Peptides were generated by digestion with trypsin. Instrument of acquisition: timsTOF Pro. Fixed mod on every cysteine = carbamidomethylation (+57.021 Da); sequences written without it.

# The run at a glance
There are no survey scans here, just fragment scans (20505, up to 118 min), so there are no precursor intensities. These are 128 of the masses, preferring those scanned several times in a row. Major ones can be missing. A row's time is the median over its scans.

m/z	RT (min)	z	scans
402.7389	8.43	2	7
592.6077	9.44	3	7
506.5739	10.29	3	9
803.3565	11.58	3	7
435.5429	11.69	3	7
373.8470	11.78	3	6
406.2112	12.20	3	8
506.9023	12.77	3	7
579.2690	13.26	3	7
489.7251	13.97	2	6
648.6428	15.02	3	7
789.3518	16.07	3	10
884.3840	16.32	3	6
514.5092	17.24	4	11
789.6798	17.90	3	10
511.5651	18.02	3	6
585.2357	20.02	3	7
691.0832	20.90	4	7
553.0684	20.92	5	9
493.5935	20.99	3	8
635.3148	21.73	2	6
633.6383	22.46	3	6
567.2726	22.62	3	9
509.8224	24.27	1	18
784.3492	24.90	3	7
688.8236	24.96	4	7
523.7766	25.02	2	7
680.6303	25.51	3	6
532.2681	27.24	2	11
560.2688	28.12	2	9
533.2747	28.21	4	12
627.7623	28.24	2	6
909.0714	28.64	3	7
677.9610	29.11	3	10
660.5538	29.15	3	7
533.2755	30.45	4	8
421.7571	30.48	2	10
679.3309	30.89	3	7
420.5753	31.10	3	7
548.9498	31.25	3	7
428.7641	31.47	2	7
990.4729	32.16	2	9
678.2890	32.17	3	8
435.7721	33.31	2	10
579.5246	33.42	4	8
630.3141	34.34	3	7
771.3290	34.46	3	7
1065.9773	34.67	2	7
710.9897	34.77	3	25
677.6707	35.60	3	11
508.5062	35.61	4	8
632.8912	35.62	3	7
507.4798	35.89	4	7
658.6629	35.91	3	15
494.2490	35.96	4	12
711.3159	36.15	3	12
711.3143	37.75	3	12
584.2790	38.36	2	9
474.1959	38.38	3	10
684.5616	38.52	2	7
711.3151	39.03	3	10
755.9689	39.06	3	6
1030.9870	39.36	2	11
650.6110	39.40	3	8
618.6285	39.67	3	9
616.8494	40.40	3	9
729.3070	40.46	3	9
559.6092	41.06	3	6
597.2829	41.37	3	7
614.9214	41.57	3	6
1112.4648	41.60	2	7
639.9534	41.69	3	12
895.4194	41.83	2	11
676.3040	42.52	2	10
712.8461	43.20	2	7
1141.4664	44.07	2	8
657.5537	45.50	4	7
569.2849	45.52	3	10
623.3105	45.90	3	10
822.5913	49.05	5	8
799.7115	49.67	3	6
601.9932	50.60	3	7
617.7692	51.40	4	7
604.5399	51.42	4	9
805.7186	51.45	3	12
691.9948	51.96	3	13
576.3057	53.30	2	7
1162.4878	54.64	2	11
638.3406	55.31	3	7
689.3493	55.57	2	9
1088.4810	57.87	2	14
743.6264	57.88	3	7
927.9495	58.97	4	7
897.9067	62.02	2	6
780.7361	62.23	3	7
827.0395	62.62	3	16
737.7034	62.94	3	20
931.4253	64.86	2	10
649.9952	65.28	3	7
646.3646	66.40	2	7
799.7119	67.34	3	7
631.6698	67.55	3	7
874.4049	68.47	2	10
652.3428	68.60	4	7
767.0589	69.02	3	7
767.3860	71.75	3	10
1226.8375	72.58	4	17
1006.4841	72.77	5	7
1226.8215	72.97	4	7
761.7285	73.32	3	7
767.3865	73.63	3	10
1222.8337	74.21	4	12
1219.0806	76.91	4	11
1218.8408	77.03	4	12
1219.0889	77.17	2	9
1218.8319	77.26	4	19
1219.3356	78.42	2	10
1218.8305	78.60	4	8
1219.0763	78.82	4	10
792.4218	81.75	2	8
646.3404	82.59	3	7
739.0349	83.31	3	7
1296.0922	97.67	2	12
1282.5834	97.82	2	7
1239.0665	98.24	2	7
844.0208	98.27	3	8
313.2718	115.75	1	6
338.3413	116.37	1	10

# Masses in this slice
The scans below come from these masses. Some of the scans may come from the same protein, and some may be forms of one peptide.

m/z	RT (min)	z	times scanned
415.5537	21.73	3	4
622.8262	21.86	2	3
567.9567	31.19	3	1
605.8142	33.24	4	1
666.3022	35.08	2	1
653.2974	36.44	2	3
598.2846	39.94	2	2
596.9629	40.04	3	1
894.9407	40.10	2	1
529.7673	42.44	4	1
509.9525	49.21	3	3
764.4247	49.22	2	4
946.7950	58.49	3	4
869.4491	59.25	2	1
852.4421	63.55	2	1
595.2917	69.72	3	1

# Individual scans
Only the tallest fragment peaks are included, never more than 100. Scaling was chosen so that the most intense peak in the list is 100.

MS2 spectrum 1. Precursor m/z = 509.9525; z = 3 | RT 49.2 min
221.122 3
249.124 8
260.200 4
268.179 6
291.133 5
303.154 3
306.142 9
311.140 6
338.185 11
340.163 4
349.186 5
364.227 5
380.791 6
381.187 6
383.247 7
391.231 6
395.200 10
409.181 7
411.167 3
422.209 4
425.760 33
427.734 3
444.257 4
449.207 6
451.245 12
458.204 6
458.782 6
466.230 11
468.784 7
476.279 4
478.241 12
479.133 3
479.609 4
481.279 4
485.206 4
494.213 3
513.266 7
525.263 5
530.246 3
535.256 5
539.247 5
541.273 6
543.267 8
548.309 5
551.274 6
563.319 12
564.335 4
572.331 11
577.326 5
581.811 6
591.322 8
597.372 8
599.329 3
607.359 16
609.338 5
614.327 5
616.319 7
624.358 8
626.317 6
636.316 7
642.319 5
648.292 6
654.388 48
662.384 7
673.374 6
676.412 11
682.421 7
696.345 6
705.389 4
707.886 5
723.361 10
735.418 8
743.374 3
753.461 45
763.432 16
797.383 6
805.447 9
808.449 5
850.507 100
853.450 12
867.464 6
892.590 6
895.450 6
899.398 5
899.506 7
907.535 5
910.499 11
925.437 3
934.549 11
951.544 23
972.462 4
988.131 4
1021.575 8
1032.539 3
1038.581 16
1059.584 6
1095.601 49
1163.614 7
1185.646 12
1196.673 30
Ion assignments: {"260.200": "y2 +LK", "597.372": "y5 +SHI", "654.388": "y6 +G", "753.461": "y7 +V", "850.507": "y8 +P", "425.760": "y8^2", "951.544": "y9 +T", "476.279": "y9^2", "1038.581": "y10 +S", "1095.601": "y11 +G", "548.309": "y11^2", "1196.673": "y12 +T", "707.886": "y14^2 +AF", "934.549": "y9-NH3", "1021.575": "y10-NH3", "249.124": "int FT", "306.142": "int FTG", "381.187": "int VGSH", "395.200": "int GSHI", "478.241": "int PVGSH", "591.322": "int PVGSHI"}
What it could be:
- IAFTGSTPVGSHILK, probability 99%

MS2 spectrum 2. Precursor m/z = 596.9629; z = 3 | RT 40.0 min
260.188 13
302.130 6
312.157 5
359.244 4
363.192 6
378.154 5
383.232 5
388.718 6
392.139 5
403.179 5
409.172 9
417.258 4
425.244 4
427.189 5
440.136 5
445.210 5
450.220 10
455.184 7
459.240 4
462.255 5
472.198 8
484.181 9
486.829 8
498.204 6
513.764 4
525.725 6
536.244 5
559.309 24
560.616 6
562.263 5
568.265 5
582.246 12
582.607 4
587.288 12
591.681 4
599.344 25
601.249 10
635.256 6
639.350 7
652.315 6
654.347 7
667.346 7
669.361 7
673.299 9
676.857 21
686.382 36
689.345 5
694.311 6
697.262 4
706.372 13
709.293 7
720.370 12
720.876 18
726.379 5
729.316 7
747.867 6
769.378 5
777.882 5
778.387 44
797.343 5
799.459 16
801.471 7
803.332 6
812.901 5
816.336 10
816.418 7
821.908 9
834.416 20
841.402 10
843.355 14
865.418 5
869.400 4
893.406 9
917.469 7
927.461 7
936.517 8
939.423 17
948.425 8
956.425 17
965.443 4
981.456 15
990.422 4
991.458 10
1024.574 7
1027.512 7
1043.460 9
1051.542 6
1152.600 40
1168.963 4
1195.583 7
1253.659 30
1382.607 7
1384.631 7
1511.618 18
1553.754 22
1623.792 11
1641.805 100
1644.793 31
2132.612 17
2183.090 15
Ion assignments: {"599.344": "y6", "686.382": "y7 +S", "799.459": "y8 +I", "936.517": "y9 +H", "1051.542": "y10 +D", "1152.600": "y11 +T", "1253.659": "y12 +T", "676.857": "y13^2 +V", "720.370": "y14^2 +S", "777.882": "y15^2 +D", "1641.805": "y16 +S", "536.244": "b5", "990.422": "b9", "669.361": "y7-NH3", "769.378": "y15-NH3^2", "1623.792": "y16-H2O", "812.901": "y16-NH3^2", "302.130": "int DSV", "403.179": "int DSVT", "455.184": "int TTDH", "720.876": "y14^2 13C"}
What it could be:
- FSDSVTTDHISPAGNIK, probability 99%

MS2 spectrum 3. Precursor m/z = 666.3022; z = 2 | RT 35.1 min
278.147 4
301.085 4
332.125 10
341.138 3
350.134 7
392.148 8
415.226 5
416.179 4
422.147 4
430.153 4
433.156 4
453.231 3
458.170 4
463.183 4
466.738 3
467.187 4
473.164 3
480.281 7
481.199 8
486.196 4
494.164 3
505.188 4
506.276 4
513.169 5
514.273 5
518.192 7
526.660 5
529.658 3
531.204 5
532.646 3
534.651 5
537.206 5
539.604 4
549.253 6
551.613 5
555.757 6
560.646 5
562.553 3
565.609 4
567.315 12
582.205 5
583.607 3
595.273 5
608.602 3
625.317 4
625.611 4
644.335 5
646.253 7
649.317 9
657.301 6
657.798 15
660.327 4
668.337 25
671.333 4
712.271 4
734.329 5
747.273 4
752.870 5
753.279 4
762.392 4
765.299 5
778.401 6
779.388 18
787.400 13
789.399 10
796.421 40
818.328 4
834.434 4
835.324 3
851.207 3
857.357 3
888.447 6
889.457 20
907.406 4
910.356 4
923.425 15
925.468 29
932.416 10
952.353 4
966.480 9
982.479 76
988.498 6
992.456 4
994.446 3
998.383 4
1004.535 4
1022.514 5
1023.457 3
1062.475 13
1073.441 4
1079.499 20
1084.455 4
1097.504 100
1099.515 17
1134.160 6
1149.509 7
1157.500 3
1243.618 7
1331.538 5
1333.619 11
Ion assignments: {"480.281": "y4", "567.315": "y5 +S", "796.421": "y7 +QT", "925.468": "y8 +E", "982.479": "y9 +G", "1097.504": "y10 +D", "549.253": "y10^2", "350.134": "b3 +SFD", "765.299": "b7", "778.401": "y7-H2O", "779.388": "y7-NH3", "1079.499": "y10-H2O", "332.125": "b3-H2O", "518.192": "b5-H2O", "646.253": "b6-H2O", "835.324": "b8-NH3", "998.383": "b9-NH3", "657.301": "prec-H2O^2", "657.798": "prec-NH3^2", "416.179": "int GEQT", "430.153": "int DGEQ"}
What it could be:
- SFDGEQTSYGLK, probability 99%

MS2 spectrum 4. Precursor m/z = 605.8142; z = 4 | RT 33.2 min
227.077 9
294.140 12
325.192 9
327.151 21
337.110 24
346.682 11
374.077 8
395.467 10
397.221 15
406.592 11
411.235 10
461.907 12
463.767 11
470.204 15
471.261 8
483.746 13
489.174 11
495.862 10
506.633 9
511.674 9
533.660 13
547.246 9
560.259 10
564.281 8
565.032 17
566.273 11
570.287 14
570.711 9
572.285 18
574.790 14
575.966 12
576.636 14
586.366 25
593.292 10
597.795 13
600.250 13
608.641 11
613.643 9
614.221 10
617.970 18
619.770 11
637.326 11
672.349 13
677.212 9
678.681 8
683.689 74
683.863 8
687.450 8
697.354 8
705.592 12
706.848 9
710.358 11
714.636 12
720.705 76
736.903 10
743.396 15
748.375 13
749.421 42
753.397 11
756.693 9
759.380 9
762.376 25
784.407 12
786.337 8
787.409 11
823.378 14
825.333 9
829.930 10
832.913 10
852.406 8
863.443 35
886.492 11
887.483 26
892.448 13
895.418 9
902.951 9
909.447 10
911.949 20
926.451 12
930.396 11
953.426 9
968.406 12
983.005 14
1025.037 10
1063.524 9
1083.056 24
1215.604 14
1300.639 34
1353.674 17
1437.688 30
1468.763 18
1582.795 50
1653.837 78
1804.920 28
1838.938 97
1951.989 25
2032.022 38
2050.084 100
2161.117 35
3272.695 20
Ion assignments: {"586.366": "y5", "749.421": "y6 +Y", "886.492": "y7 +H", "1215.604": "y10 +QSN", "1468.763": "y12 +PR", "1582.795": "y13 +N", "1653.837": "y14 +A", "1838.938": "y16 +NA", "613.643": "y16^3", "1951.989": "y17 +L", "1025.037": "y18^2 +P", "683.689": "y18^3", "1353.674": "y11-H2O", "2032.022": "y18-NH3", "564.281": "b5-H2O"}
What it could be:
- ENQPLNAANPRQSNHYGQIIR, probability 99%

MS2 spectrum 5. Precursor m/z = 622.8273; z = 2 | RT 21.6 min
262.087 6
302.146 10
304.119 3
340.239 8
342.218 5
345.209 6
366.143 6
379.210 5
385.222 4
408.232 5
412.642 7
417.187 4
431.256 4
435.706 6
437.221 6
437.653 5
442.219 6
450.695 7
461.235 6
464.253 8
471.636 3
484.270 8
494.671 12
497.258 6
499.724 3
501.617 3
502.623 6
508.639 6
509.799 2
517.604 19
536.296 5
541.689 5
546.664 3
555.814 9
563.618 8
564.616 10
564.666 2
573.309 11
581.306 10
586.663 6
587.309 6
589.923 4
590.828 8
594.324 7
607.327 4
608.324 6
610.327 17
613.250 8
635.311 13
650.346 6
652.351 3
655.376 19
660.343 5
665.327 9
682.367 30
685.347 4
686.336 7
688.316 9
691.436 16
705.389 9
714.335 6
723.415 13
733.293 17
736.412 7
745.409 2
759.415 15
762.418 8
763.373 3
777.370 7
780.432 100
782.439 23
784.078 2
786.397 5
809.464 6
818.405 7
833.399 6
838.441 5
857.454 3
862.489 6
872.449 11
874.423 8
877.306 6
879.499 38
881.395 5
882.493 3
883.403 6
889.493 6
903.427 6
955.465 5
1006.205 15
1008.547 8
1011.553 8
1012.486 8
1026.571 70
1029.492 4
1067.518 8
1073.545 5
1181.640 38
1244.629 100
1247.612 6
Ion assignments: {"345.209": "y3 +PTK", "610.327": "y5 +QH", "723.415": "y6 +I", "780.432": "y7 +G", "879.499": "y8 +V", "1026.571": "y9 +F", "587.309": "y10^2 +M(ox)", "366.143": "b3 +AM(ox)F", "635.311": "b6 +VGI", "763.373": "b7 +Q", "464.253": "y4-H2O", "705.389": "y6-H2O", "762.418": "y7-H2O", "862.489": "y8-NH3", "431.256": "y8-H2O^2", "1008.547": "y9-H2O", "302.146": "b3-CH4SO", "883.403": "b8-NH3", "442.219": "b8-NH3^2", "607.327": "a6", "590.828": "prec-CH4SO^2"}
What it could be:
- AM(ox)FVGIQHPTK, probability 99%

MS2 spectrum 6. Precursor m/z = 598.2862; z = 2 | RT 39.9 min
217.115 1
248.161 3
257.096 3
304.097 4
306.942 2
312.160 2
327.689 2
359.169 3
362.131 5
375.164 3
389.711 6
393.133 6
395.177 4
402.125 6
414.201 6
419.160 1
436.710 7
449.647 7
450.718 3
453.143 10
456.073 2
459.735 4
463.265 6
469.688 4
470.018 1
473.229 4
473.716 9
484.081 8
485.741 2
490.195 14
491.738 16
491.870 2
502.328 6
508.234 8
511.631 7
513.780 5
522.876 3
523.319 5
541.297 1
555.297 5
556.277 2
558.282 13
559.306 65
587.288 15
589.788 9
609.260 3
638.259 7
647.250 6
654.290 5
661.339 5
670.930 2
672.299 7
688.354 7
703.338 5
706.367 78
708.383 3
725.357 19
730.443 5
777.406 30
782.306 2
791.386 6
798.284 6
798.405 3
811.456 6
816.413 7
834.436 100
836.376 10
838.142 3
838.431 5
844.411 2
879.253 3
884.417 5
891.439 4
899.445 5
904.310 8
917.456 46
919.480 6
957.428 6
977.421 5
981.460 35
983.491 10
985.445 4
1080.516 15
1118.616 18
Ion assignments: {"559.306": "y5", "706.367": "y6 +F", "777.406": "y7 +A", "419.160": "b4", "490.195": "b5 +A", "541.297": "y5-H2O", "688.354": "y6-H2O", "891.439": "y8-NH3"}
What it could be:
- TGEMAFDPTVK, probability 85%

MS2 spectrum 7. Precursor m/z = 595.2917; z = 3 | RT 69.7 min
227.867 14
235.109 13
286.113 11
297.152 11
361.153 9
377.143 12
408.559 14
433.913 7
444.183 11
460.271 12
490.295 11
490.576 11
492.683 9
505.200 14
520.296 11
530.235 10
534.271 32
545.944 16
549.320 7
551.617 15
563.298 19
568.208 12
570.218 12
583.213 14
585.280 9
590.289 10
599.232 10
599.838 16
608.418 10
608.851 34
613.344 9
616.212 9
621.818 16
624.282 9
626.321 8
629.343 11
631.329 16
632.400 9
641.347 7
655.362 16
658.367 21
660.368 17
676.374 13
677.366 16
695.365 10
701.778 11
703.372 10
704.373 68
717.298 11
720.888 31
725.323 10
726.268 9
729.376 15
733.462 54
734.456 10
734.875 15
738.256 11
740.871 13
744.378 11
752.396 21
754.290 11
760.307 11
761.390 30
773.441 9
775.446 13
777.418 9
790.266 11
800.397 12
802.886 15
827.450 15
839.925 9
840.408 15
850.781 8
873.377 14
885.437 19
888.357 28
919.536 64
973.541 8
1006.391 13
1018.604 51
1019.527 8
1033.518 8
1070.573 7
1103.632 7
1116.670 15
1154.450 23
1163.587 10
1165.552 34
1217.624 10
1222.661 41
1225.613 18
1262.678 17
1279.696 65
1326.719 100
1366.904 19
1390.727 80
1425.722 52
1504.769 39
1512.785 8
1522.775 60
Ion assignments: {"733.462": "y6", "919.536": "y7 +W", "460.271": "y7^2", "1018.604": "y8 +V", "1222.661": "y10 +GM(ox)", "704.373": "y12^2 +QG", "761.390": "y13^2 +N", "377.143": "b3 +DFN", "505.200": "b4 +Q", "1390.727": "y12-NH3", "695.365": "y12-H2O^2", "1504.769": "y13-NH3", "752.396": "y13-H2O^2", "235.109": "a2", "361.153": "int GGM(ox)V", "534.271": "int VWTF", "563.298": "int WTFK"}
What it could be:
- DFNQGGM(ox)VWTFKLPK, probability 99%

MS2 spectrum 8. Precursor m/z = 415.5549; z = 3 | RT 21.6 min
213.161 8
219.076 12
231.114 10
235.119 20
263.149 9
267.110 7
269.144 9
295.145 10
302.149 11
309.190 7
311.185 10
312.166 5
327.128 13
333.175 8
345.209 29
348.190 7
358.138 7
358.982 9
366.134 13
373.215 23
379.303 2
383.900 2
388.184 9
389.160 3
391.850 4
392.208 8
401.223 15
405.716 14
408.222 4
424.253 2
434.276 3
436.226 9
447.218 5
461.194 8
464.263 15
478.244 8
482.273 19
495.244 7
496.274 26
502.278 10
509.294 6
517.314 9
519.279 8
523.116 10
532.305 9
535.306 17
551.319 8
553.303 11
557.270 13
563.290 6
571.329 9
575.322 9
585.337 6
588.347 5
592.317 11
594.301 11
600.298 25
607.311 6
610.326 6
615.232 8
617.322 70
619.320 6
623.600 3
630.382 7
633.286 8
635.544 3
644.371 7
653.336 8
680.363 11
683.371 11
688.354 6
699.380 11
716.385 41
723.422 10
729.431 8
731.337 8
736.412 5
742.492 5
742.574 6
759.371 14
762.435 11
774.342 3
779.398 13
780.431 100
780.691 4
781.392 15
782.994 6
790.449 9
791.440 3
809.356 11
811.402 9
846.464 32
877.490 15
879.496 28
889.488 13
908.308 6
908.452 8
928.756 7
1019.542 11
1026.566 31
Same neutral mass as scan 5, in a different charge state and at about the same time. The peaks in common include that scan's y3, y5, y6, y7, y8 and y9.
Ion assignments: {"345.209": "y3 +PTK", "482.273": "y4 +H", "610.326": "y5 +Q", "723.422": "y6 +I", "780.431": "y7 +G", "879.496": "y8 +V", "1026.566": "y9 +F", "219.076": "b2 +AM(ox)", "464.263": "y4-H2O", "592.317": "y5-H2O", "762.435": "y7-H2O", "302.149": "b3-CH4SO", "617.322": "b6-H2O", "699.380": "b7-CH4SO", "436.226": "int GIQH"}
What it could be:
- AM(ox)FVGIQHPTK, probability 99%

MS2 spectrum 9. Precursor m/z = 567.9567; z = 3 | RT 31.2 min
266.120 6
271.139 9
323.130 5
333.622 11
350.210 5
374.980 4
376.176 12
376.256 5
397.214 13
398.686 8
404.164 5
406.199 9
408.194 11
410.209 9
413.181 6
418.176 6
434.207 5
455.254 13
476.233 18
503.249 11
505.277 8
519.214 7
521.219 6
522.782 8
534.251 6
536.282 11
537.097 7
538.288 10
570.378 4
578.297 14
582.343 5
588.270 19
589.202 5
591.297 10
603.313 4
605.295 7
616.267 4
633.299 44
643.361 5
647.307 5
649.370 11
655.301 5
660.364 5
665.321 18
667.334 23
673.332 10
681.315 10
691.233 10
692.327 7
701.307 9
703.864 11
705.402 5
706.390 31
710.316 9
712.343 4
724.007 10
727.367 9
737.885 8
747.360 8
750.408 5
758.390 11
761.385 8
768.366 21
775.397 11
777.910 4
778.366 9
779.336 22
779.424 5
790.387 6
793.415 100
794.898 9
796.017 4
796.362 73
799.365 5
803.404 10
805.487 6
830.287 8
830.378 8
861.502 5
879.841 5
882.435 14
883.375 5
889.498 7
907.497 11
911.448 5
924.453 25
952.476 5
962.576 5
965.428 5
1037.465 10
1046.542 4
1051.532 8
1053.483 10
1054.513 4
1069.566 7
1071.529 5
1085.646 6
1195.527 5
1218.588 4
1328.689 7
Ion assignments: -
What it could be: unassigned

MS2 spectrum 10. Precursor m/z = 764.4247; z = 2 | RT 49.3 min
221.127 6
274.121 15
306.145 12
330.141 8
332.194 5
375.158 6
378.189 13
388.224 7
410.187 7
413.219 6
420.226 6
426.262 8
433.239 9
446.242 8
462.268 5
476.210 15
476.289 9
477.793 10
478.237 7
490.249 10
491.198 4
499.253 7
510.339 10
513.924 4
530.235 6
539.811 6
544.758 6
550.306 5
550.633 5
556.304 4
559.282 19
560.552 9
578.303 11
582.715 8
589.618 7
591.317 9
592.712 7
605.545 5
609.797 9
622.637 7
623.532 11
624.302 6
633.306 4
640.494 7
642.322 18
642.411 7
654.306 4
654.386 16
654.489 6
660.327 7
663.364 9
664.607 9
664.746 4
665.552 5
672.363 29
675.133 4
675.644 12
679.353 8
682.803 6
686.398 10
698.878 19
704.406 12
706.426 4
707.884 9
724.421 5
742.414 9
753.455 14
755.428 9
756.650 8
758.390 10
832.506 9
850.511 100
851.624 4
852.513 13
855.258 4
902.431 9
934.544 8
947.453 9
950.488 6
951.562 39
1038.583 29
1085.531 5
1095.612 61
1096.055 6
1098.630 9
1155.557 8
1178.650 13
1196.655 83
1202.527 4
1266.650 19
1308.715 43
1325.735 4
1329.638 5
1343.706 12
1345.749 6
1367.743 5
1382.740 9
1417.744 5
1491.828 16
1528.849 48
The same neutral mass as scan 1, at another charge and at about the same time. Recurring here: scan 1's y7, y8, y9, y9^2, y10, y11, y12 and y14^2.
Ion assignments: {"510.339": "y4", "654.386": "y6 +GS", "753.455": "y7 +V", "850.511": "y8 +P", "951.562": "y9 +T", "476.289": "y9^2", "1038.583": "y10 +S", "1095.612": "y11 +G", "1196.655": "y12 +T", "1343.706": "y13 +F", "672.363": "y13^2", "707.884": "y14^2 +A", "332.194": "b3 +IAF", "433.239": "b4 +T", "1155.557": "b12", "578.303": "b12^2", "832.506": "y8-H2O", "934.544": "y9-NH3", "1178.650": "y12-H2O", "1325.735": "y13-H2O", "663.364": "y13-H2O^2", "698.878": "y14-H2O^2", "559.282": "b6-H2O", "660.327": "b7-H2O", "755.428": "prec-H2O^2", "306.145": "int FTG", "478.237": "int PVGSH", "591.317": "int PVGSHI"}
What it could be:
- IAFTGSTPVGSHILK, probability 99%

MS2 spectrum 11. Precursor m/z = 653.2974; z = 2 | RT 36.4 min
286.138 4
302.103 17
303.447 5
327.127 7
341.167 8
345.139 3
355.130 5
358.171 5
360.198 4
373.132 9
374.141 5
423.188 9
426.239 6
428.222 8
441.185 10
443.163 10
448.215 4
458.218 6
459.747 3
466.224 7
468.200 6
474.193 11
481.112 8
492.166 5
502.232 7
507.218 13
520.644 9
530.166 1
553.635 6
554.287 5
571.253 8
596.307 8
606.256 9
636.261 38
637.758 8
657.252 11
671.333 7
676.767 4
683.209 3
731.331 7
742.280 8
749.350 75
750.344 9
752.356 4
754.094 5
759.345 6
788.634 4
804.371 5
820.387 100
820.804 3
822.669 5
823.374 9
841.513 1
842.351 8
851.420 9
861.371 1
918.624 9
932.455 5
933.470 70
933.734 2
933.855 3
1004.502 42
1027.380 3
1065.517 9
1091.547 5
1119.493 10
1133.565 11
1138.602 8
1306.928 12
Ion assignments: {"507.218": "y4", "636.261": "y5 +E", "749.350": "y6 +L", "820.387": "y7 +A", "933.470": "y8 +L", "1004.502": "y9 +A", "1133.565": "y10 +E", "302.103": "b3 +GDE", "373.132": "b4 +A", "731.331": "y6-H2O", "355.130": "b4-H2O", "468.200": "b5-H2O", "345.139": "a4"}
What it could be:
- GDEALALECAEK, probability 99%

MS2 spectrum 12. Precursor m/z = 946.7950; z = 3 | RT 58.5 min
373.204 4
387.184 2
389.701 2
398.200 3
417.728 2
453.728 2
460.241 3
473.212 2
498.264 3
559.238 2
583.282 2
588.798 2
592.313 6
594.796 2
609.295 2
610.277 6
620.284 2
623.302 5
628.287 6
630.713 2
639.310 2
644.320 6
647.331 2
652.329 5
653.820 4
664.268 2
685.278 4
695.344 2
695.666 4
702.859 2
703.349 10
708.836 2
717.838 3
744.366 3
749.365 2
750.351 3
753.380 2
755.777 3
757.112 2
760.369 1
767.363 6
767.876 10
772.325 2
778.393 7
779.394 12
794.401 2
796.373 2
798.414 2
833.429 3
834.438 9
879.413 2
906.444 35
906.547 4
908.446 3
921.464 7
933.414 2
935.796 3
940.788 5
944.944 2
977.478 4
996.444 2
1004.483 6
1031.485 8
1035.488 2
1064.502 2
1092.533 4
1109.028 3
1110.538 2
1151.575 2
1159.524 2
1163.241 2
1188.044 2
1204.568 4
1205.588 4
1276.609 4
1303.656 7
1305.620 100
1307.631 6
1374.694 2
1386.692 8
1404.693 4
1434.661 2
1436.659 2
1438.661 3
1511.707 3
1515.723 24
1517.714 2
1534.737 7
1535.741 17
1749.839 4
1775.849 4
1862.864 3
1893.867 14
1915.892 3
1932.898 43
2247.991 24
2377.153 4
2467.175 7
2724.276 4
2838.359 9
Ion assignments: {"1204.568": "y10", "1303.656": "y11 +V", "652.329": "y11^2", "1404.693": "y12 +T", "702.859": "y12^2", "2377.153": "y22", "760.369": "b7", "1205.588": "b12", "1434.661": "b14 +TQ", "1535.741": "b15 +T", "1386.692": "y12-H2O", "1515.723": "y13-NH3", "1031.485": "y19-NH3^2", "1517.714": "b15-H2O", "1932.898": "b19-H2O", "940.788": "prec-H2O^3"}
What it could be:
- NYLAPNSTASVSTQTVQSTQLPCNTR, probability 90%

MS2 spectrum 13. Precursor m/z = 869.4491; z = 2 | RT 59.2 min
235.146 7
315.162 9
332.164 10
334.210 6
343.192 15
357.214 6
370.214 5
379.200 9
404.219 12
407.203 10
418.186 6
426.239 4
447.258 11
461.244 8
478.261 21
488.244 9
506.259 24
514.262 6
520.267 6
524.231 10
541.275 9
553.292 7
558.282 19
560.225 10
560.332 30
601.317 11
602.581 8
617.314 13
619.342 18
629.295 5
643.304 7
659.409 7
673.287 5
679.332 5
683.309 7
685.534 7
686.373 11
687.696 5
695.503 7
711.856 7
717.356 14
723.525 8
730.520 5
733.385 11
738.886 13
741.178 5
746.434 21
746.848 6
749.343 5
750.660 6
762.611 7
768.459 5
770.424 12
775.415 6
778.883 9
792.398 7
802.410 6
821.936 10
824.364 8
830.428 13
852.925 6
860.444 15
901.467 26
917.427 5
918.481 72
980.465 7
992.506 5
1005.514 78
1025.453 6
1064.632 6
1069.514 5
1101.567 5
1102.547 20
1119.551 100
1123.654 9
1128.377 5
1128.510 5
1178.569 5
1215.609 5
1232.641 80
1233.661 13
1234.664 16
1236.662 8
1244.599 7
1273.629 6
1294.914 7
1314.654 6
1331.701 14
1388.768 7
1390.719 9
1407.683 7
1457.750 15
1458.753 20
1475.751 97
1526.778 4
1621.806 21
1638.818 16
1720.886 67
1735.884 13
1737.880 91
Ion assignments: {"447.258": "y4", "560.332": "y5 +I", "659.409": "y6 +V", "746.434": "y7 +S", "918.481": "y9 +GD", "1005.514": "y10 +S", "1119.551": "y11 +N", "1232.641": "y12 +L", "1331.701": "y13 +V", "1475.751": "y15 +SG", "1638.818": "y16 +Y", "506.259": "b5", "619.342": "b6 +L", "733.385": "b7 +N", "1178.569": "b12", "901.467": "y9-NH3", "1101.567": "y11-H2O", "1102.547": "y11-NH3", "1215.609": "y12-NH3", "1457.750": "y15-H2O", "1458.753": "y15-NH3", "1621.806": "y16-NH3", "332.164": "b3-H2O", "488.244": "b5-H2O", "802.410": "b8-H2O", "1273.629": "b13-H2O", "235.146": "a2", "478.261": "a5", "860.444": "prec-H2O^2", "1737.880": "prec", "315.162": "int LNS"}
What it could be:
- VYSGVLNSGDSVINSVK, probability 99%

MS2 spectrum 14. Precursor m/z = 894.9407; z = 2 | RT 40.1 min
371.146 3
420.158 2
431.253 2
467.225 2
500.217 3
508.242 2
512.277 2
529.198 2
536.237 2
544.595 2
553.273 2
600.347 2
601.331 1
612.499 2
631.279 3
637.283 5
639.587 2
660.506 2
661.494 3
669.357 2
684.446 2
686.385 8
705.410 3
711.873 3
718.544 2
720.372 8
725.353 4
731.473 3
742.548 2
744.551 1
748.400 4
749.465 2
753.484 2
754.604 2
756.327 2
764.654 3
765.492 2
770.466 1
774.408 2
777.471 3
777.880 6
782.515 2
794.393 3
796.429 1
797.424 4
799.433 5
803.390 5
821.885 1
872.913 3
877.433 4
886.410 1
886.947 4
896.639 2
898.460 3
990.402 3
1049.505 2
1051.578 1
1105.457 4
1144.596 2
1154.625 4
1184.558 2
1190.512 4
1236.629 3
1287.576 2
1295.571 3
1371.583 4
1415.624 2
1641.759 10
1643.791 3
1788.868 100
Same neutral mass as scan 2, at another charge and at about the same time. The peaks in common include that scan's b5, b9, y7, y14^2 and y15^2.
Ion assignments: {"431.253": "y4", "686.385": "y7 +SPA", "720.372": "y14^2", "777.880": "y15^2 +D", "536.237": "b5", "637.283": "b6 +T", "990.402": "b9 +TDH", "1190.512": "b11 +IS", "1287.576": "b12 +P", "1415.624": "b14 +AG", "821.885": "b16^2 +NI", "669.357": "y7-NH3", "1236.629": "y12-NH3", "711.873": "y14-NH3^2", "756.327": "b15-H2O^2", "886.410": "prec-NH3^2", "1788.868": "prec"}
What it could be:
- FSDSVTTDHISPAGNIK, probability 99%

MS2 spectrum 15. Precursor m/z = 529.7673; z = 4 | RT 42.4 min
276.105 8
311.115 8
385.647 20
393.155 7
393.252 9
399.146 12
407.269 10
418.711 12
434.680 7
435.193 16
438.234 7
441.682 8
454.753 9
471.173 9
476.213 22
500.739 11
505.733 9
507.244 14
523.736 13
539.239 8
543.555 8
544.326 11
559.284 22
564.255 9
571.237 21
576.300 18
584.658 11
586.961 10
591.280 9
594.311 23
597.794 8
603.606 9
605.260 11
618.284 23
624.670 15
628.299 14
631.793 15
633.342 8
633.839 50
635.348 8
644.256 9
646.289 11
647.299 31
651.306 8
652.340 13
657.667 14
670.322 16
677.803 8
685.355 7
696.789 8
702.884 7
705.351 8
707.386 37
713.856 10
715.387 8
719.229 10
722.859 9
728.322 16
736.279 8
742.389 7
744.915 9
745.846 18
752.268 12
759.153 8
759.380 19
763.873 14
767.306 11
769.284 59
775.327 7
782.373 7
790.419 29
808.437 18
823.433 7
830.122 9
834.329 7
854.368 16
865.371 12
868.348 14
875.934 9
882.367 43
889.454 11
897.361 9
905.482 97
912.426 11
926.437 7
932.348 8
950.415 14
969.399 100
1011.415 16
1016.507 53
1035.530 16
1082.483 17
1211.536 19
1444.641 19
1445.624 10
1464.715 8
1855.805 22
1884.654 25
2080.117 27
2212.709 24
Ion assignments: {"407.269": "y3 +FLK", "544.326": "y4 +H", "707.386": "y5 +Y", "808.437": "y6 +T", "905.482": "y7 +P", "576.300": "b5", "854.368": "b7 +YD", "969.399": "b8 +D", "1082.483": "b9 +I", "1211.536": "b10 +E", "790.419": "y6-H2O", "1016.507": "y8-H2O", "539.239": "int THHY", "759.380": "int PTYHFL"}
What it could be:
- TVTHHYDDIEPTYHFLK, probability 90%

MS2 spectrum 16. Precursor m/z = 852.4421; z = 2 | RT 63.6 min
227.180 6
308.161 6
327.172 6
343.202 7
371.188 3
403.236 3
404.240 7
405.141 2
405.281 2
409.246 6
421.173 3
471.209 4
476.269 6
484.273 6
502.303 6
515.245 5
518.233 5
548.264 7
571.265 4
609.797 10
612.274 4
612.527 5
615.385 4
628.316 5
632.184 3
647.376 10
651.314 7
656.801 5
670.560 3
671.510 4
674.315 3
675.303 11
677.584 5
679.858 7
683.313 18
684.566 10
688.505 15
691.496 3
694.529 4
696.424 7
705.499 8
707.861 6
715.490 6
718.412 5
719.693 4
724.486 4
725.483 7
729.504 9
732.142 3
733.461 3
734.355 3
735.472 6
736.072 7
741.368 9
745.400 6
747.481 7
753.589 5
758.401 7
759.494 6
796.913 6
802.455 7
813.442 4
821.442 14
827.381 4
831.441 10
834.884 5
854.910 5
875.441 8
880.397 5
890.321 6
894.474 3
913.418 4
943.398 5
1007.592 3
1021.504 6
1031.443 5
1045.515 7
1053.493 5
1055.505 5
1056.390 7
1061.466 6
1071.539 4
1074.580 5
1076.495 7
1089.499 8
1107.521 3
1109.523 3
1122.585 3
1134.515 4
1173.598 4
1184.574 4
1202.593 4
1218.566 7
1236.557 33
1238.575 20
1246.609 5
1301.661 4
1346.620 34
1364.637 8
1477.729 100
Ion assignments: {"403.236": "y3 +EVR", "502.303": "y4 +V", "615.385": "y5 +L", "831.441": "y7 +DT", "1107.521": "y9 +M(ox)E", "1236.557": "y10 +E", "1364.637": "y11 +Q", "1477.729": "y12 +I", "1089.499": "b9", "1202.593": "b10 +L", "1301.661": "b11 +V", "813.442": "y7-H2O", "1218.566": "y10-H2O", "609.797": "y10-H2O^2", "1346.620": "y11-H2O", "674.315": "y11-NH3^2", "1184.574": "b10-H2O", "371.188": "int IQE", "405.141": "int QEM(ox)", "484.273": "int IIQE"}
What it could be:
- LIIQEM(ox)EDTLVEVR, probability 99%

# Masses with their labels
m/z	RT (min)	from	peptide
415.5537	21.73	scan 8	AM(ox)FVGIQHPTK
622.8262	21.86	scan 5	AM(ox)FVGIQHPTK
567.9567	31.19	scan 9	unlabelled
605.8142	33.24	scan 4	ENQPLNAANPRQSNHYGQIIR
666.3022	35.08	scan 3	SFDGEQTSYGLK
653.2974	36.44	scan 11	GDEALALECAEK
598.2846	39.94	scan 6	TGEMAFDPTVK
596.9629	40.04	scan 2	FSDSVTTDHISPAGNIK
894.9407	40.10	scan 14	FSDSVTTDHISPAGNIK
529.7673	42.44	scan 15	TVTHHYDDIEPTYHFLK
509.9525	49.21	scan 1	IAFTGSTPVGSHILK
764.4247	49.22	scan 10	IAFTGSTPVGSHILK
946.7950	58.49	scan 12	NYLAPNSTASVSTQTVQSTQLPCNTR
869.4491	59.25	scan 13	VYSGVLNSGDSVINSVK
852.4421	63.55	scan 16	LIIQEM(ox)EDTLVEVR
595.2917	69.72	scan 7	DFNQGGM(ox)VWTFKLPK